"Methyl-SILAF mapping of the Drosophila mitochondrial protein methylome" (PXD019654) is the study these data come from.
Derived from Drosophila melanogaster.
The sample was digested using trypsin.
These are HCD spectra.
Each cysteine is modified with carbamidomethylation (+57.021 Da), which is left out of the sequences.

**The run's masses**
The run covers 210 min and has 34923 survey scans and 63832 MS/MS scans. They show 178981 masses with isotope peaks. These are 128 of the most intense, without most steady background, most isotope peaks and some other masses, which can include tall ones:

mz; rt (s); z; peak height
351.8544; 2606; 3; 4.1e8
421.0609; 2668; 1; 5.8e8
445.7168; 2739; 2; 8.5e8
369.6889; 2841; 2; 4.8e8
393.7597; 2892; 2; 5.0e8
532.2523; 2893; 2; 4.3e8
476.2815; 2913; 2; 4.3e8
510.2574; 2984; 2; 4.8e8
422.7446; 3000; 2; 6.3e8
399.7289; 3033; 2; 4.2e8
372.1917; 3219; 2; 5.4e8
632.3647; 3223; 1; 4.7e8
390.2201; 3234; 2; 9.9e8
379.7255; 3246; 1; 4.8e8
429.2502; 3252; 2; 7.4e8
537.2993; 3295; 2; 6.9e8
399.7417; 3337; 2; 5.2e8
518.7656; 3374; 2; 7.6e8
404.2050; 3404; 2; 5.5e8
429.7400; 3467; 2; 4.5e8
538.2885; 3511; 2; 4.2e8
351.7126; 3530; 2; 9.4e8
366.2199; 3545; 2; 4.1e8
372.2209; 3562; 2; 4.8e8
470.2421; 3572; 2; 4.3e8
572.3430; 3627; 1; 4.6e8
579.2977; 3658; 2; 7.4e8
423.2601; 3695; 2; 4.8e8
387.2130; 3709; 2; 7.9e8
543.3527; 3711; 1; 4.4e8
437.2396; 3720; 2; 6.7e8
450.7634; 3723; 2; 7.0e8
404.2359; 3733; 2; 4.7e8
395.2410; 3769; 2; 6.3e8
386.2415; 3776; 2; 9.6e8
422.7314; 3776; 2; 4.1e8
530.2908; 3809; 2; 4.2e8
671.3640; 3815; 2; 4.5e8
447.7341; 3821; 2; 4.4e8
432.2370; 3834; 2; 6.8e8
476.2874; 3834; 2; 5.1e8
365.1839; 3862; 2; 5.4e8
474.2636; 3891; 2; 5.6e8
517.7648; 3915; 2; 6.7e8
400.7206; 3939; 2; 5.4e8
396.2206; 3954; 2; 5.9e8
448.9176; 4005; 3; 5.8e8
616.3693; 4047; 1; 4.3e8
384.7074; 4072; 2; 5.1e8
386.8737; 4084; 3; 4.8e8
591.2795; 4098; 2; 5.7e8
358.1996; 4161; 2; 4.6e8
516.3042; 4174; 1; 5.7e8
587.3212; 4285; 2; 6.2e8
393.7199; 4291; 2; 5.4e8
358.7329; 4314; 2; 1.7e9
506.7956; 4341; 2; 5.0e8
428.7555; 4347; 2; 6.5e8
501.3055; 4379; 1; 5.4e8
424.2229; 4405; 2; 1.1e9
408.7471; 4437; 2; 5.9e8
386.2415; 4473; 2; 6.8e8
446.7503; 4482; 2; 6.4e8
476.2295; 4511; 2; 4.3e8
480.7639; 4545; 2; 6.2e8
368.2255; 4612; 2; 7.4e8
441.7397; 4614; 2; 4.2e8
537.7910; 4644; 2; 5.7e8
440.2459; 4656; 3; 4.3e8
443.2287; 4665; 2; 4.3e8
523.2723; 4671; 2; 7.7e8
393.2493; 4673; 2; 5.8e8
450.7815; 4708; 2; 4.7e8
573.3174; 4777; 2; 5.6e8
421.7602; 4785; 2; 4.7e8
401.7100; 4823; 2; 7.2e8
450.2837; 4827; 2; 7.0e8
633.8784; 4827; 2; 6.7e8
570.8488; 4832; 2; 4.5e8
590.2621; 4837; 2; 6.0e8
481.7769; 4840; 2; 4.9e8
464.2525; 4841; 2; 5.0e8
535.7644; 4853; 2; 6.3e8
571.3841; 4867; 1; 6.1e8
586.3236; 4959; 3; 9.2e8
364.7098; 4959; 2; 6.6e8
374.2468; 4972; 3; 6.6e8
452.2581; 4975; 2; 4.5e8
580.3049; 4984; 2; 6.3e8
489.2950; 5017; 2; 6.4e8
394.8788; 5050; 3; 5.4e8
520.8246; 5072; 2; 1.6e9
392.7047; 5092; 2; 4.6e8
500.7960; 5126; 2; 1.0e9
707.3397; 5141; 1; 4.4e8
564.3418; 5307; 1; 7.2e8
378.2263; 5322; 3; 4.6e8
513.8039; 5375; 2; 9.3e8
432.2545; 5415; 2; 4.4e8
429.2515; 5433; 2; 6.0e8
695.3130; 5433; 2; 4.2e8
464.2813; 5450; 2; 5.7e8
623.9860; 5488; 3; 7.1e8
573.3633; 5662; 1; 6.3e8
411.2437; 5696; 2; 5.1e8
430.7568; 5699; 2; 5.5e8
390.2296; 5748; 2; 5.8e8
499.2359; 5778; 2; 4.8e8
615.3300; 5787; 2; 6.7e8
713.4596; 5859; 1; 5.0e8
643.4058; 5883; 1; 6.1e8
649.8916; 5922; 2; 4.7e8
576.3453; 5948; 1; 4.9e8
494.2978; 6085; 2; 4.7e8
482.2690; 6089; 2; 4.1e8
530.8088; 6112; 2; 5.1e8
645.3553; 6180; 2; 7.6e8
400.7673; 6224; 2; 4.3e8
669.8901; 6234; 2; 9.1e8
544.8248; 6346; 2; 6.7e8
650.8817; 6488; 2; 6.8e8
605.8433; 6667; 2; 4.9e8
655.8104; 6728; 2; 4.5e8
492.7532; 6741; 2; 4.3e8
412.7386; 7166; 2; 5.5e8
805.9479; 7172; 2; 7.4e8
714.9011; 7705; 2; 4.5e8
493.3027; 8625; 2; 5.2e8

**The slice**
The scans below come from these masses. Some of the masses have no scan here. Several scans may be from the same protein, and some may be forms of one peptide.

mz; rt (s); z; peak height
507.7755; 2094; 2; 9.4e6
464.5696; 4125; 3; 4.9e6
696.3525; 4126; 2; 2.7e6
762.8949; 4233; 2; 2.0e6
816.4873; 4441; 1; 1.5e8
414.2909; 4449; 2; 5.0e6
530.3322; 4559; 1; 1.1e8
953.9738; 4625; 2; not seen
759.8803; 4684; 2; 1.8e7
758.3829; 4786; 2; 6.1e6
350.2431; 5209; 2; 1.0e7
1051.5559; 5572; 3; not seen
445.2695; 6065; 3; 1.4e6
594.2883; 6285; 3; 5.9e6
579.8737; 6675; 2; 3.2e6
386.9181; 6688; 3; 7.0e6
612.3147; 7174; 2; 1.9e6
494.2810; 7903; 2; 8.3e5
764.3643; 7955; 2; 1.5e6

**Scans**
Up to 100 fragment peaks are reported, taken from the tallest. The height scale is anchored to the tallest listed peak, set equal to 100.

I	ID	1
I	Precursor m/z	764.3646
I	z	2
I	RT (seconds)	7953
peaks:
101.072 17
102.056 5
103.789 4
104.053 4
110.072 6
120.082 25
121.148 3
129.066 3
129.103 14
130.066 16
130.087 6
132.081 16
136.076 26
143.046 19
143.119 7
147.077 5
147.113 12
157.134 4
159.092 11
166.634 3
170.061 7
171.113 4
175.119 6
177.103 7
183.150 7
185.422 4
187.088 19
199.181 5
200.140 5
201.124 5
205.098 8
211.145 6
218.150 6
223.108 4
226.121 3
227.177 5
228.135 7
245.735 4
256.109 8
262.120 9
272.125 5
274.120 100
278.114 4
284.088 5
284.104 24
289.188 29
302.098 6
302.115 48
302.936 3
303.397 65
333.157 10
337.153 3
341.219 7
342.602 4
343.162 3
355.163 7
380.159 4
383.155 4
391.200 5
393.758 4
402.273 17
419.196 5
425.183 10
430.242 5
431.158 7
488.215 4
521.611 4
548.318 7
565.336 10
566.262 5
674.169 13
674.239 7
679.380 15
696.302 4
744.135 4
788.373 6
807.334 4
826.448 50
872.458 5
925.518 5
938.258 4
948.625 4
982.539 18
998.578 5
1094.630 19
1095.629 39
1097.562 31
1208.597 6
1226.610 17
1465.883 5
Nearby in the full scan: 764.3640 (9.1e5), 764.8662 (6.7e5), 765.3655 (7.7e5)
Fragment matches:
- Imm-E, 102.06
- Imm-F, 120.08
- y1-H2O, 129.10
- y1-NH3, 130.09
- Imm-Y, 136.08
- y1, 147.11
- Imm-W, 159.09
- y2-H2O, 200.14
- y2-NH3, 201.12
- y2, 218.15
- internal FN, 262.12
- internal DGV, 272.13
- a2, 274.12
- internal NY, 278.11
- internal EDG-H2O, 284.09
- b2-H2O, 284.10
- y3, 289.19
- internal EDG, 302.10
- b2, 302.12
- internal NYI, 391.20
- y4, 402.27
- internal DGVF, 419.20
- internal FNY, 425.18
- b3, 431.16
- y5, 565.34
- y6, 679.38
- y7, 826.45
- y8, 925.52
- y9, 982.54
- y10, 1097.56
- y11-H2O, 1208.60
- y11, 1226.61
Candidate sequences:
- DWEDGVFNYIAAK | 99%

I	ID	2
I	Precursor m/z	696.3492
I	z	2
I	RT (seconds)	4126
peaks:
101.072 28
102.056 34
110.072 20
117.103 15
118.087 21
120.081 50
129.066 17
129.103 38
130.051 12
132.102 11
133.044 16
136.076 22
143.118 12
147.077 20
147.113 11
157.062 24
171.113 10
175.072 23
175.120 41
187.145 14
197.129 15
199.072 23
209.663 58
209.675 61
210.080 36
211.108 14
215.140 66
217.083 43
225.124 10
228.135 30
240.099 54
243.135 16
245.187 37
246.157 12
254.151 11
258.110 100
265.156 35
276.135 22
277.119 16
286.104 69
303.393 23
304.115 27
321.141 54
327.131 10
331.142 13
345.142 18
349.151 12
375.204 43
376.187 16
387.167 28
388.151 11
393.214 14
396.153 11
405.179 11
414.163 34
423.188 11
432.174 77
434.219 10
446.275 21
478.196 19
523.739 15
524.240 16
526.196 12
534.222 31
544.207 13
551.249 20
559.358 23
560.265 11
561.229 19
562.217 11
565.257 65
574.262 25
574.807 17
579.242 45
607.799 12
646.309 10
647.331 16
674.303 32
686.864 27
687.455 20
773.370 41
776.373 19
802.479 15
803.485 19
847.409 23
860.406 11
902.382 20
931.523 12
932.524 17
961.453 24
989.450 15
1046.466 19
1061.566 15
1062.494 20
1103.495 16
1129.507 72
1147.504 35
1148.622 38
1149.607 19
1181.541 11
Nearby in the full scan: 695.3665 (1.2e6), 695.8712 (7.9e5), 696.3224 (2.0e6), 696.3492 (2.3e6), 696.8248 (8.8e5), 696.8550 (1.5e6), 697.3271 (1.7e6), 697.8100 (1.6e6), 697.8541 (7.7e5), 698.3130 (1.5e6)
Fragment matches:
- Imm-Q, 101.07
- Imm-E, 102.06
- Imm-H, 110.07
- y1, 132.10
- b2-NH3, 211.11
- b2, 228.14
- y2, 245.19
- b10++, 523.74
- b10++ isotope, 524.24
- b11-H2O++, 565.26
- b11++, 574.26
- a6, 646.31
- b6, 674.30
- b7, 773.37
- b8, 860.41
- a9, 961.45
- b9, 989.45
- b10, 1046.47
- b11-H2O, 1129.51
Candidate sequences:
- VQDGHHVSEGTIL | 99%

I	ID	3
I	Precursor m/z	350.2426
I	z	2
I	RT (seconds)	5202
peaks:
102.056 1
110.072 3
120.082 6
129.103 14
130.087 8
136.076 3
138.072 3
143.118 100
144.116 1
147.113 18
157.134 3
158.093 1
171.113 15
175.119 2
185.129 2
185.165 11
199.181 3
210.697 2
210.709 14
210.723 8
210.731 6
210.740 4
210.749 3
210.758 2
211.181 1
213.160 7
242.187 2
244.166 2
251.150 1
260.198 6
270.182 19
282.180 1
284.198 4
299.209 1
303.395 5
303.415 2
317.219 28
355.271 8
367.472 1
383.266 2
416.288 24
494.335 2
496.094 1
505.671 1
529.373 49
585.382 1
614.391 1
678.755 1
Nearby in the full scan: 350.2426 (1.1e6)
Fragment matches:
- y1-H2O, 129.10
- y1-NH3, 130.09
- a2, 143.12
- y1, 147.11
- b2, 171.11
- internal LV-CO, 185.17
- internal LV, 213.16
- y2-H2O, 242.19
- y2, 260.20
- internal LVG, 270.18
- b3, 284.20
- y3-H2O, 299.21
- y3, 317.22
- a4, 355.27
- b4, 383.27
- y4, 416.29
- y5, 529.37
Candidate sequences:
- GILVGLK | 85%

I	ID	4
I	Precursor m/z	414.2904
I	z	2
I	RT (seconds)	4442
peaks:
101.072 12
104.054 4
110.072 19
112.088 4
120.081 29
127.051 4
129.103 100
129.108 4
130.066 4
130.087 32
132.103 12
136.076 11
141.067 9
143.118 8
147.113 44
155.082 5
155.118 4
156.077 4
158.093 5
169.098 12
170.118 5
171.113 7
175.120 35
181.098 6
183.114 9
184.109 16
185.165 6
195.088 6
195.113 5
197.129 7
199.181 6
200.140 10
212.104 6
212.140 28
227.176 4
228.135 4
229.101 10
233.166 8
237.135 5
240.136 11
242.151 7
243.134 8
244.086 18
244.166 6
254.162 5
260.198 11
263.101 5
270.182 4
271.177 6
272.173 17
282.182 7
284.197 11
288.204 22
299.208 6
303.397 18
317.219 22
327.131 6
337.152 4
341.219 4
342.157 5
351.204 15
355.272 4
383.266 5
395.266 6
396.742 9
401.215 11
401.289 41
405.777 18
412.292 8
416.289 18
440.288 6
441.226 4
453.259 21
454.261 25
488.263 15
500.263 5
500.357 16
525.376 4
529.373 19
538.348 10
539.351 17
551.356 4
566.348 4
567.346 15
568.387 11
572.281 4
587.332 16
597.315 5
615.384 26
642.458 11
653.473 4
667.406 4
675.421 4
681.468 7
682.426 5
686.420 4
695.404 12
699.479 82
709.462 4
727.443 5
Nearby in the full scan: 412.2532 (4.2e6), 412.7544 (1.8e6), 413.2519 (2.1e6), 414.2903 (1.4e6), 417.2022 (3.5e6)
Against scan 3, this peptide measures about 128.10 Da heavier. Recurring here: scan 3's y1, y2, y3, y4 and y5. Shifted by that mass: scan 3's b2 to 299.21 (b3 here), b3 to 412.29 (b4 here).
Fragment matches:
- y1-H2O, 129.10
- y1-NH3, 130.09
- y1, 147.11
- b2-NH3, 169.10
- y2, 260.20
- internal LVG, 270.18
- b3-NH3, 282.18
- internal GIL, 284.20
- b3, 299.21
- y3, 317.22
- internal GILV, 383.27
- b4-NH3, 395.27
- p-NH3++, 405.78
- b4, 412.29
- y4, 416.29
- y5, 529.37
- b6-NH3, 551.36
- b6, 568.39
- y6, 642.46
- a7, 653.47
- b7, 681.47
- y7, 699.48
Candidate sequences:
- KGILVGLK | 99%

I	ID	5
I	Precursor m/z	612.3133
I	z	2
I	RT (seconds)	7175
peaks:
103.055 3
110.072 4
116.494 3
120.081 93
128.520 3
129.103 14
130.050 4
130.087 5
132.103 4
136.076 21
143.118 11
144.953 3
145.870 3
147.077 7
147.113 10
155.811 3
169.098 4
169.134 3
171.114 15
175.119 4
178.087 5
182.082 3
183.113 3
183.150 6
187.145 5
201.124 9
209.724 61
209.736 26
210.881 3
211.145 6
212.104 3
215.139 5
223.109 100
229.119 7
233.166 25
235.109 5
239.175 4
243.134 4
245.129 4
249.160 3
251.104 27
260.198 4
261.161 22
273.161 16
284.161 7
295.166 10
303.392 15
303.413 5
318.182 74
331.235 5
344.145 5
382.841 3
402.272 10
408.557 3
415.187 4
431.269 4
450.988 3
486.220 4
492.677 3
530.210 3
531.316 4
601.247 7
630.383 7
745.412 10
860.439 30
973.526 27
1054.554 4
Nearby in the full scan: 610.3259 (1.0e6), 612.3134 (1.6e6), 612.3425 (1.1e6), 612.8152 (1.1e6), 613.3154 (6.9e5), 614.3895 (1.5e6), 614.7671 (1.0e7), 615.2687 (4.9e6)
Fragment matches:
- y1-H2O, 129.10
- y1-NH3, 130.09
- Imm-Y, 136.08
- y1, 147.11
- a2, 223.11
- b2, 251.10
- y2, 260.20
- y3, 331.24
- internal LDD, 344.15
- y4, 402.27
- internal DVEA, 415.19
- y5, 531.32
- y6, 630.38
- y7, 745.41
- y8, 860.44
- y9, 973.53
Candidate sequences:
- SYLDDVEAAIK | 99%

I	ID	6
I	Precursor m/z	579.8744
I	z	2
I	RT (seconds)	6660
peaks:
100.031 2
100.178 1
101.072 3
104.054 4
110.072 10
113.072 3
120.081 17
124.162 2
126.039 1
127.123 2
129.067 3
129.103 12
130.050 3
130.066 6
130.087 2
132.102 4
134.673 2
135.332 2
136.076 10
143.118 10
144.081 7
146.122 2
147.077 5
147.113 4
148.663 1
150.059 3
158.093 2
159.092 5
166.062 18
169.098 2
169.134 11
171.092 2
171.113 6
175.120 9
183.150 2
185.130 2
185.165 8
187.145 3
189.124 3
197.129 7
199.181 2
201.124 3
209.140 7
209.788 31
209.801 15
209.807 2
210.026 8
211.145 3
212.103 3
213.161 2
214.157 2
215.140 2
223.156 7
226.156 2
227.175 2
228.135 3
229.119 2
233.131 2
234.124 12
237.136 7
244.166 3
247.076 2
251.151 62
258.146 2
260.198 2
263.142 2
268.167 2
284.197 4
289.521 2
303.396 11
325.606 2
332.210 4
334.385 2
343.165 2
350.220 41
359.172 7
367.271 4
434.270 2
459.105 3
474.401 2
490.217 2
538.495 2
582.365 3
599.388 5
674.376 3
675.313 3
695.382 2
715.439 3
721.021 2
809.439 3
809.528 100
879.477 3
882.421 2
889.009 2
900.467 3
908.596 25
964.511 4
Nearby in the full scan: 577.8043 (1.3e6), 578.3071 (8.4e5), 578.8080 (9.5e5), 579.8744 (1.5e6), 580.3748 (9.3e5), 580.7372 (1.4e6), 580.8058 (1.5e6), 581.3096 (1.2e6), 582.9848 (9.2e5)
Fragment matches:
- Imm-H, 110.07
- y1-NH3, 158.09
- internal VP-CO, 169.13
- y1, 175.12
- internal PI-CO, 183.15
- internal TI-CO, 187.15
- internal VP, 197.13
- internal IL-CO, 199.18
- internal HV-CO, 209.14
- internal PI, 211.15
- internal TI, 215.14
- a2, 223.16
- internal IL, 227.18
- internal HV, 237.14
- b2, 251.15
- b3-H2O, 332.21
- b3, 350.22
- y5-NH3, 582.37
- y5, 599.39
- y7, 809.53
- y8, 908.60
Candidate sequences:
- IHVPIPTILR | 90%

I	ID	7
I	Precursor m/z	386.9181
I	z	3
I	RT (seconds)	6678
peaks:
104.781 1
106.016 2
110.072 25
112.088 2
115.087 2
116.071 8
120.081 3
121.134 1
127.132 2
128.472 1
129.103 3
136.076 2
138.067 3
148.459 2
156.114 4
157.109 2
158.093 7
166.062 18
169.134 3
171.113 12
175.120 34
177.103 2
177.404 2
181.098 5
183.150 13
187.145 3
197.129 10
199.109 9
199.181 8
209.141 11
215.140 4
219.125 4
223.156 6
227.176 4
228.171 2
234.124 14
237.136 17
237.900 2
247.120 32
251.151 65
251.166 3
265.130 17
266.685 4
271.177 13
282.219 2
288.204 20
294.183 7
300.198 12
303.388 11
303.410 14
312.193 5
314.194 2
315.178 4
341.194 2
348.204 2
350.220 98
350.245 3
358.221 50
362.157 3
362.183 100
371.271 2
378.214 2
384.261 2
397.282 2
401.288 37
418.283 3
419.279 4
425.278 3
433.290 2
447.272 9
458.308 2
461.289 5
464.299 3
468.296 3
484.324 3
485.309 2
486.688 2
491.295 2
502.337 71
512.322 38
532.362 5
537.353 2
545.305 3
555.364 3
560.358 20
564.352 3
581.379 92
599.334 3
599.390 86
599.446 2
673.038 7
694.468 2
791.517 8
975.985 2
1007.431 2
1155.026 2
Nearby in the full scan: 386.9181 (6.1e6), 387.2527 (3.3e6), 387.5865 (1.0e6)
Same neutral mass as scan 6, at another charge and at about the same time. The peaks in common include scan 6's b2, b3, y1 and y5.
Fragment matches:
- Imm-H, 110.07
- Imm-R-NH3, 112.09
- y1-H2O, 157.11
- y1-NH3, 158.09
- internal VP-CO, 169.13
- internal PT-CO, 171.11
- y1, 175.12
- internal PT-H2O, 181.10
- internal TI-CO, 187.15
- internal VP, 197.13
- internal PT, 199.11
- internal IL-CO, 199.18
- internal HV-CO, 209.14
- internal TI, 215.14
- a2, 223.16
- internal IL, 227.18
- internal HV, 237.14
- b2, 251.15
- y2-NH3, 271.18
- y2, 288.20
- internal IPT-H2O, 294.18
- y5++, 300.20
- internal IPT, 312.19
- b3, 350.22
- y3-NH3, 384.26
- y3, 401.29
- a4, 419.28
- internal IPTI, 425.28
- b4, 447.27
- y4-H2O, 484.32
- y4-NH3, 485.31
- y4, 502.34
- a5, 532.36
- b5, 560.36
- y5-H2O, 581.38
- y5, 599.39
- y6-H2O, 694.47
- y7-H2O, 791.52
Candidate sequences:
- IHVPIPTILR | 99%

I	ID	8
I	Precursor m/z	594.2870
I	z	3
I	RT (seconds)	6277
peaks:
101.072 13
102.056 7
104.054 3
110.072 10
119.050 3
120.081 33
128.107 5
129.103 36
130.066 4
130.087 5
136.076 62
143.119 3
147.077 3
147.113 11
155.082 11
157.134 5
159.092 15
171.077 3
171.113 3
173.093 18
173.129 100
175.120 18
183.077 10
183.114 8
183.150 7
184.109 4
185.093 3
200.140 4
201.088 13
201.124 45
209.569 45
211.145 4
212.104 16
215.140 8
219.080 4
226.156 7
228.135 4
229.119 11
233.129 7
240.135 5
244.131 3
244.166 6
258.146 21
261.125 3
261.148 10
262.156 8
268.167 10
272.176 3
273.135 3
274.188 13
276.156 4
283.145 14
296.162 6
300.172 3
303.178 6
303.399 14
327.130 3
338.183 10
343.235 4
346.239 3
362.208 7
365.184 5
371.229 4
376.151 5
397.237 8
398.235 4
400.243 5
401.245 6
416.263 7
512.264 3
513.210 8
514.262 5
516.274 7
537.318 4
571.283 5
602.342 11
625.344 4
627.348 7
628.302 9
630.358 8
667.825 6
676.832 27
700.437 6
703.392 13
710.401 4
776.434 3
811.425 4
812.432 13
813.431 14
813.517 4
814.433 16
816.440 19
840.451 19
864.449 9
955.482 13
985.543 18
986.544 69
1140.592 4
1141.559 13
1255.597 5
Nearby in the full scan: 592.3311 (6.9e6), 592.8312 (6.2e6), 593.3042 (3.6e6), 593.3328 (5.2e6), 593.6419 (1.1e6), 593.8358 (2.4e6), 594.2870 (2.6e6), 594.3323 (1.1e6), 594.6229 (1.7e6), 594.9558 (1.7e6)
Fragment matches:
- Imm-Q, 101.07
- a1, 102.06
- Imm-H, 110.07
- Imm-W, 159.09
- a2, 173.09
- y1, 175.12
- b2-H2O, 183.08
- b2, 201.09
- b3-H2O, 296.16
- y2, 303.18
- internal DPN, 327.13
- y3, 416.26
- internal DPNW, 513.21
- y8++, 571.28
- y4, 602.34
- y9++, 628.30
- y10-H2O++, 667.83
- y10++, 676.83
- y5, 703.39
- y6, 840.45
- y7, 955.48
- y8, 1141.56
- y9, 1255.60
Candidate sequences:
- EAIDPNWDHTWIQR | 99%

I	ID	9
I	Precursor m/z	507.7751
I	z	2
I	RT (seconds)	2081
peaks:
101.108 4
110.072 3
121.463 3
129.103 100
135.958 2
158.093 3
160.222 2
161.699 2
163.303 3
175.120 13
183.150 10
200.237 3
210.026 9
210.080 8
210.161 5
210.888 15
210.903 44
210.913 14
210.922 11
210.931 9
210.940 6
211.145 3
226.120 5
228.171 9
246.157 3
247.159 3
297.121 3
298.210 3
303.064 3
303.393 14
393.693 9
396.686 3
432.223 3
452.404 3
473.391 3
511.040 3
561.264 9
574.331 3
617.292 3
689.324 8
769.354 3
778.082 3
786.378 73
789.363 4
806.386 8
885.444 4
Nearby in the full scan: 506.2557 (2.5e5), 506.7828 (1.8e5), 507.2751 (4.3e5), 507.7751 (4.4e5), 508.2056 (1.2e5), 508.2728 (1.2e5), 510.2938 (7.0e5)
Fragment matches: -
Candidate sequences: not identified

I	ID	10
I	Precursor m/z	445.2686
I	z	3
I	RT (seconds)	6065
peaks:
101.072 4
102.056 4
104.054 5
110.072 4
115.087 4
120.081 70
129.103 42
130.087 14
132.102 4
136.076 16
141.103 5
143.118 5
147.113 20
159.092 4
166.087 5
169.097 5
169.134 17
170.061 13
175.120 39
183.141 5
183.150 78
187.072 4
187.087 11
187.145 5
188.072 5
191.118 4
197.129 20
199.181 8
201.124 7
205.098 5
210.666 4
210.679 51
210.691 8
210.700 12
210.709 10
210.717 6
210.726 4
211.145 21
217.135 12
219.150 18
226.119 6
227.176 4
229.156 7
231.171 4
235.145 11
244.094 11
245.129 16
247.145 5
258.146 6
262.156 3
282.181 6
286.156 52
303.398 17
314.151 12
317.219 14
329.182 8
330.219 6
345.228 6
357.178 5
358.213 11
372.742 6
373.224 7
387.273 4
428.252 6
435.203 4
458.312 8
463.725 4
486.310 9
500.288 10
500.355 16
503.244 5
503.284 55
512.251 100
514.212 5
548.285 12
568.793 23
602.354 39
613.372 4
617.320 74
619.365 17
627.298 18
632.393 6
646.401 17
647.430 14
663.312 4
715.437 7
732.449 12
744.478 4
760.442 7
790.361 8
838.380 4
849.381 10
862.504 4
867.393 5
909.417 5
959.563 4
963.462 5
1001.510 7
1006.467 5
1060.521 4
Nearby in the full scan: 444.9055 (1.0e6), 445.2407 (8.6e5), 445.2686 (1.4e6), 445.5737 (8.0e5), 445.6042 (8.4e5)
Fragment matches:
- Imm-E, 102.06
- Imm-F, 120.08
- y1-H2O, 129.10
- y1-NH3, 130.09
- y1, 147.11
- a2, 219.15
- internal GEG, 244.09
- b2, 247.15
- y3, 317.22
- internal GEGL, 357.18
- b3-NH3, 358.21
- internal KPF, 373.22
- y4-H2O, 428.25
- internal KPFI, 486.31
- b9-H2O++, 500.29
- y5, 503.28
- y6, 602.35
- b5, 619.37
- y7, 715.44
- b6, 732.45
- y8, 862.50
- y9, 959.56
Candidate sequences:
- FVKPFIVGEGLK | 99%

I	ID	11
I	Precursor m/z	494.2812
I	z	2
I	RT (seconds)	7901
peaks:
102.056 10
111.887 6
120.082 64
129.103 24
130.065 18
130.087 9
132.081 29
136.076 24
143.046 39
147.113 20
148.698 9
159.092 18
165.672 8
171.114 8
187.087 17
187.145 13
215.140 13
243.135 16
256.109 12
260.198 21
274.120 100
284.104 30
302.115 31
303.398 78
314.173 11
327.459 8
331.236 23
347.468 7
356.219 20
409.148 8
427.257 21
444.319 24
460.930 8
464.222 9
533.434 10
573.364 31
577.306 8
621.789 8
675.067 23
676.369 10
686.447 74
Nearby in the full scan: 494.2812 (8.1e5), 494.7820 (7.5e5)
Fragment matches:
- Imm-E, 102.06
- y1-H2O, 129.10
- y1-NH3, 130.09
- y1, 147.11
- Imm-W, 159.09
- internal LE-CO, 215.14
- internal LE, 243.14
- y2, 260.20
- a2, 274.12
- b2-H2O, 284.10
- b2, 302.12
- internal ELA, 314.17
- y3, 331.24
- internal LEL, 356.22
- internal LELA, 427.26
- y4, 444.32
- y5, 573.36
- y6, 686.45
Candidate sequences:
- DWLELALK | 99%

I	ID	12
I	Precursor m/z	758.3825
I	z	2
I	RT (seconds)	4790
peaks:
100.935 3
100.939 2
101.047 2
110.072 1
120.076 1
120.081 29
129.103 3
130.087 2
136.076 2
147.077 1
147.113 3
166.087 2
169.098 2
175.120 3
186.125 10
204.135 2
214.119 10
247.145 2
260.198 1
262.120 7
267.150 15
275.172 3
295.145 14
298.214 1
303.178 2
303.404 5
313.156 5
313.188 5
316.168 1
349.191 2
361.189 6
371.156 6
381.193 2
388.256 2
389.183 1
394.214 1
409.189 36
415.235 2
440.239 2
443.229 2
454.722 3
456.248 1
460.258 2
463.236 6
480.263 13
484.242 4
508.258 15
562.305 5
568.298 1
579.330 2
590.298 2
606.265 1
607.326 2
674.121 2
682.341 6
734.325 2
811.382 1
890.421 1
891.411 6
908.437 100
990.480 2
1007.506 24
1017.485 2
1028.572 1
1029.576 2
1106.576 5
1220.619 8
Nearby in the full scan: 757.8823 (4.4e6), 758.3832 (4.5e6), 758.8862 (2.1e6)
Fragment matches:
- Imm-H, 110.07
- Imm-F, 120.08
- y1, 175.12
- internal NV-CO, 186.13
- internal NV, 214.12
- internal FN, 262.12
- a2, 267.15
- b2, 295.15
- y2, 303.18
- internal NVV, 313.19
- internal FNV, 361.19
- a3, 381.19
- b3, 409.19
- y3, 440.24
- y7++, 454.72
- internal FNVV, 460.26
- a4, 480.26
- b4, 508.26
- y4, 568.30
- a5, 579.33
- b5-NH3, 590.30
- internal PENQH, 606.27
- b5, 607.33
- y5, 682.34
- internal PENQHQ, 734.33
- y6, 811.38
- y7-H2O, 890.42
- y7-NH3, 891.41
- y7, 908.44
- y8-NH3, 990.48
- y8, 1007.51
- y9, 1106.58
- y10, 1220.62
Candidate sequences:
- FFNVVPENQHQR via the M+1 peak | 99%

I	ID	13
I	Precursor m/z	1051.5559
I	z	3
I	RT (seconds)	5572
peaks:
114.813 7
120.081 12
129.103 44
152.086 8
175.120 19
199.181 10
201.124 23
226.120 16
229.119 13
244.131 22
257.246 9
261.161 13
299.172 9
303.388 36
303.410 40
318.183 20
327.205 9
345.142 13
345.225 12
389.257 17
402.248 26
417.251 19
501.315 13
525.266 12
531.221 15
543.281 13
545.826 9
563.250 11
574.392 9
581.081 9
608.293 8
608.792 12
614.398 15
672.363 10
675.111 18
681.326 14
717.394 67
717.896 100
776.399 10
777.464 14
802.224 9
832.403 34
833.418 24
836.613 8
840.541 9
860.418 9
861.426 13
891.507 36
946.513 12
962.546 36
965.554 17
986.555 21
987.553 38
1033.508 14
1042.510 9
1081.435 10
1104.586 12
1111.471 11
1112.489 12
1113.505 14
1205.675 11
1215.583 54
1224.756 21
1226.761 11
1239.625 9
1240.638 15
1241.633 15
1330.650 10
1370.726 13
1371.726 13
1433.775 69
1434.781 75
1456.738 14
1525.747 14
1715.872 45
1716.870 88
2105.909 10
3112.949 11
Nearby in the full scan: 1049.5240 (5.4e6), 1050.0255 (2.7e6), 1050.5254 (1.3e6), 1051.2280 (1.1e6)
Fragment matches: -
Candidate sequences: unassigned

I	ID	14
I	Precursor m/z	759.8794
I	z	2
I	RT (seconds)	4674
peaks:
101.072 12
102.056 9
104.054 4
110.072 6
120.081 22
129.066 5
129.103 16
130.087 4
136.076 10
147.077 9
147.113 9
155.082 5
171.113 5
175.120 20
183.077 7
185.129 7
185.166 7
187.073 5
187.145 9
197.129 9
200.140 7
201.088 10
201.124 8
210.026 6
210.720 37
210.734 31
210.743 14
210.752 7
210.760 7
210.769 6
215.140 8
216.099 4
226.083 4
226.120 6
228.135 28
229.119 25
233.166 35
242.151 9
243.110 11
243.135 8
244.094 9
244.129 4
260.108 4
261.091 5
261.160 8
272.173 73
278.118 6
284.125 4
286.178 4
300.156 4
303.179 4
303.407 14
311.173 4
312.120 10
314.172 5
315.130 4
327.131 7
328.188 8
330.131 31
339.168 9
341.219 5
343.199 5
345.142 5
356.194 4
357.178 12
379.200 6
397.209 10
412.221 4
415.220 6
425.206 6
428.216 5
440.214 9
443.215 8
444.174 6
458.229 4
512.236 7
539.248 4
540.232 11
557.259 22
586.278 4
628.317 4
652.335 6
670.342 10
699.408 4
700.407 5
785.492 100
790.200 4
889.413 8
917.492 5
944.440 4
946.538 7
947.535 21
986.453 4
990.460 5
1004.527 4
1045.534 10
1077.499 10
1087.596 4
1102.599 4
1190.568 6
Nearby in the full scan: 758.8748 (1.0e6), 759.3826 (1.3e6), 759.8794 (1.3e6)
Fragment matches:
- Imm-Q, 101.07
- Imm-E, 102.06
- y1-H2O, 129.10
- y1-NH3, 130.09
- y1, 147.11
- a2, 201.12
- b2, 229.12
- b3, 328.19
- y9++, 539.25
- y7, 889.41
- y8, 990.46
- y9, 1077.50
- y10, 1190.57
Candidate sequences:
- VEVISTPEVCEQK via the M+1 peak | 60%

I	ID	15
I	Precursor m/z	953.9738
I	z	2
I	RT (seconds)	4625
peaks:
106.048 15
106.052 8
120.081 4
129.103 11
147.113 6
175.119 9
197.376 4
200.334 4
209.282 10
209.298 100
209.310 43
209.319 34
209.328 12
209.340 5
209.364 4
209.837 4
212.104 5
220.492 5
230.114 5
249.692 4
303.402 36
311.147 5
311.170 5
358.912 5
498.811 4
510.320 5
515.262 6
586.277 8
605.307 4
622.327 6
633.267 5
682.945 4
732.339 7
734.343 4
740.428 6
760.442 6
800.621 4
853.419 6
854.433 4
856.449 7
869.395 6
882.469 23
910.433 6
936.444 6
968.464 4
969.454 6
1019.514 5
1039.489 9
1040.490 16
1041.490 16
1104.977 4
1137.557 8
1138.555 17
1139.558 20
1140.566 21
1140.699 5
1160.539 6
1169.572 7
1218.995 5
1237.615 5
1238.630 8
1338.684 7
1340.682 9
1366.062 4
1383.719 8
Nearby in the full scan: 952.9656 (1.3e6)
Fragment matches: -
Candidate sequences: unknown

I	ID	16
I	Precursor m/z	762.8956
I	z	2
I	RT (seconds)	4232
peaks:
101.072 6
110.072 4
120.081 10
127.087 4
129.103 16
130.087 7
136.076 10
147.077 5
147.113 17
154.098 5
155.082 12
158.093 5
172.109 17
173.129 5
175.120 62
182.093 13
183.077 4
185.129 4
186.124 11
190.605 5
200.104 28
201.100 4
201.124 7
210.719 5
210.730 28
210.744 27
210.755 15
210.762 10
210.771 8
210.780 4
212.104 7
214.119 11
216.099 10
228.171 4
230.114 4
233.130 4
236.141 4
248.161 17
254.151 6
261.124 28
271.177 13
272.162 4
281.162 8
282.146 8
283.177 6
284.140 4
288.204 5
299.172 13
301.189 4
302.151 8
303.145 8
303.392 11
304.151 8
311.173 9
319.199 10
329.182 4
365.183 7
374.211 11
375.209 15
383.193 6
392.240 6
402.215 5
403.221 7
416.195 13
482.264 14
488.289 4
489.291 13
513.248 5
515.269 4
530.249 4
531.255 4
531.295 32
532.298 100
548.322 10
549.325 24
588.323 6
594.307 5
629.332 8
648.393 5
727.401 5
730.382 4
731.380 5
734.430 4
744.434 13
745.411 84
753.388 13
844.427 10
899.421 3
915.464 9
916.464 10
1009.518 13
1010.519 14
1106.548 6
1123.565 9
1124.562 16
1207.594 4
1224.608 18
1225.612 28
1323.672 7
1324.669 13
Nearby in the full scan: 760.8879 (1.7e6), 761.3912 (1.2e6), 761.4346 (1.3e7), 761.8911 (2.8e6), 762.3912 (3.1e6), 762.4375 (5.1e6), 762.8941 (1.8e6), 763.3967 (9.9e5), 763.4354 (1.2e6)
Fragment matches: -
Candidate sequences: no reliable match

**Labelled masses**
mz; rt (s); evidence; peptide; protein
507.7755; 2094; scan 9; unlabelled; -
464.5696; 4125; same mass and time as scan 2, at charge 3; VQDGHHVSEGTIL; mRpL27-RA
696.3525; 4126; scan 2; VQDGHHVSEGTIL; mRpL27-RA
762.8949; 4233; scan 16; unlabelled; -
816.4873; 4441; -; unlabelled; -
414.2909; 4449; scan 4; KGILVGLK; mRpL14
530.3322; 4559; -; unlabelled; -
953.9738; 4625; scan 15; unlabelled; -
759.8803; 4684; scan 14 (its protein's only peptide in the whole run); VEVISTPEVCEQK via the M+1 peak (uncertain); Fkbp14, if the peptide is right (rests on one peptide)
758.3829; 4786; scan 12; FFNVVPENQHQR via the M+1 peak; mRpL27-RA
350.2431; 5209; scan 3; GILVGLK; mRpL14
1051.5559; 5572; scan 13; unlabelled; -
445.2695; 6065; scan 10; FVKPFIVGEGLK; Bent, isoform F (D1YSG0)
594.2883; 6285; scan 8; EAIDPNWDHTWIQR; mRpL27-RA
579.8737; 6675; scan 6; IHVPIPTILR; mRpL14
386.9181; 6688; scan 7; IHVPIPTILR; mRpL14
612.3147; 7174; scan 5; SYLDDVEAAIK; sgll
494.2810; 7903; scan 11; DWLELALK; sgll
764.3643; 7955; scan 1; DWEDGVFNYIAAK; Fbp

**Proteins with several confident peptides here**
- Scans 2, 8 and 12: 3 peptides of Large ribosomal subunit protein bL27m (mRpL27-RA, B5RJ05). These scans cover residues 65-77, 112-125 and 139-150 of its 157 residues.
- Scans 3, 4, 6 and 7: 3 peptides of Large ribosomal subunit protein uL14m (mRpL14, Q9W4Z2). These scans cover residues 91-98 and 127-136 of its 161 residues.
- Scans 5 and 11: 2 peptides of pyridoxal 5'-phosphate synthase (sgll, Q9VHZ5). These scans cover residues 49-56 and 167-177 of its 246 residues.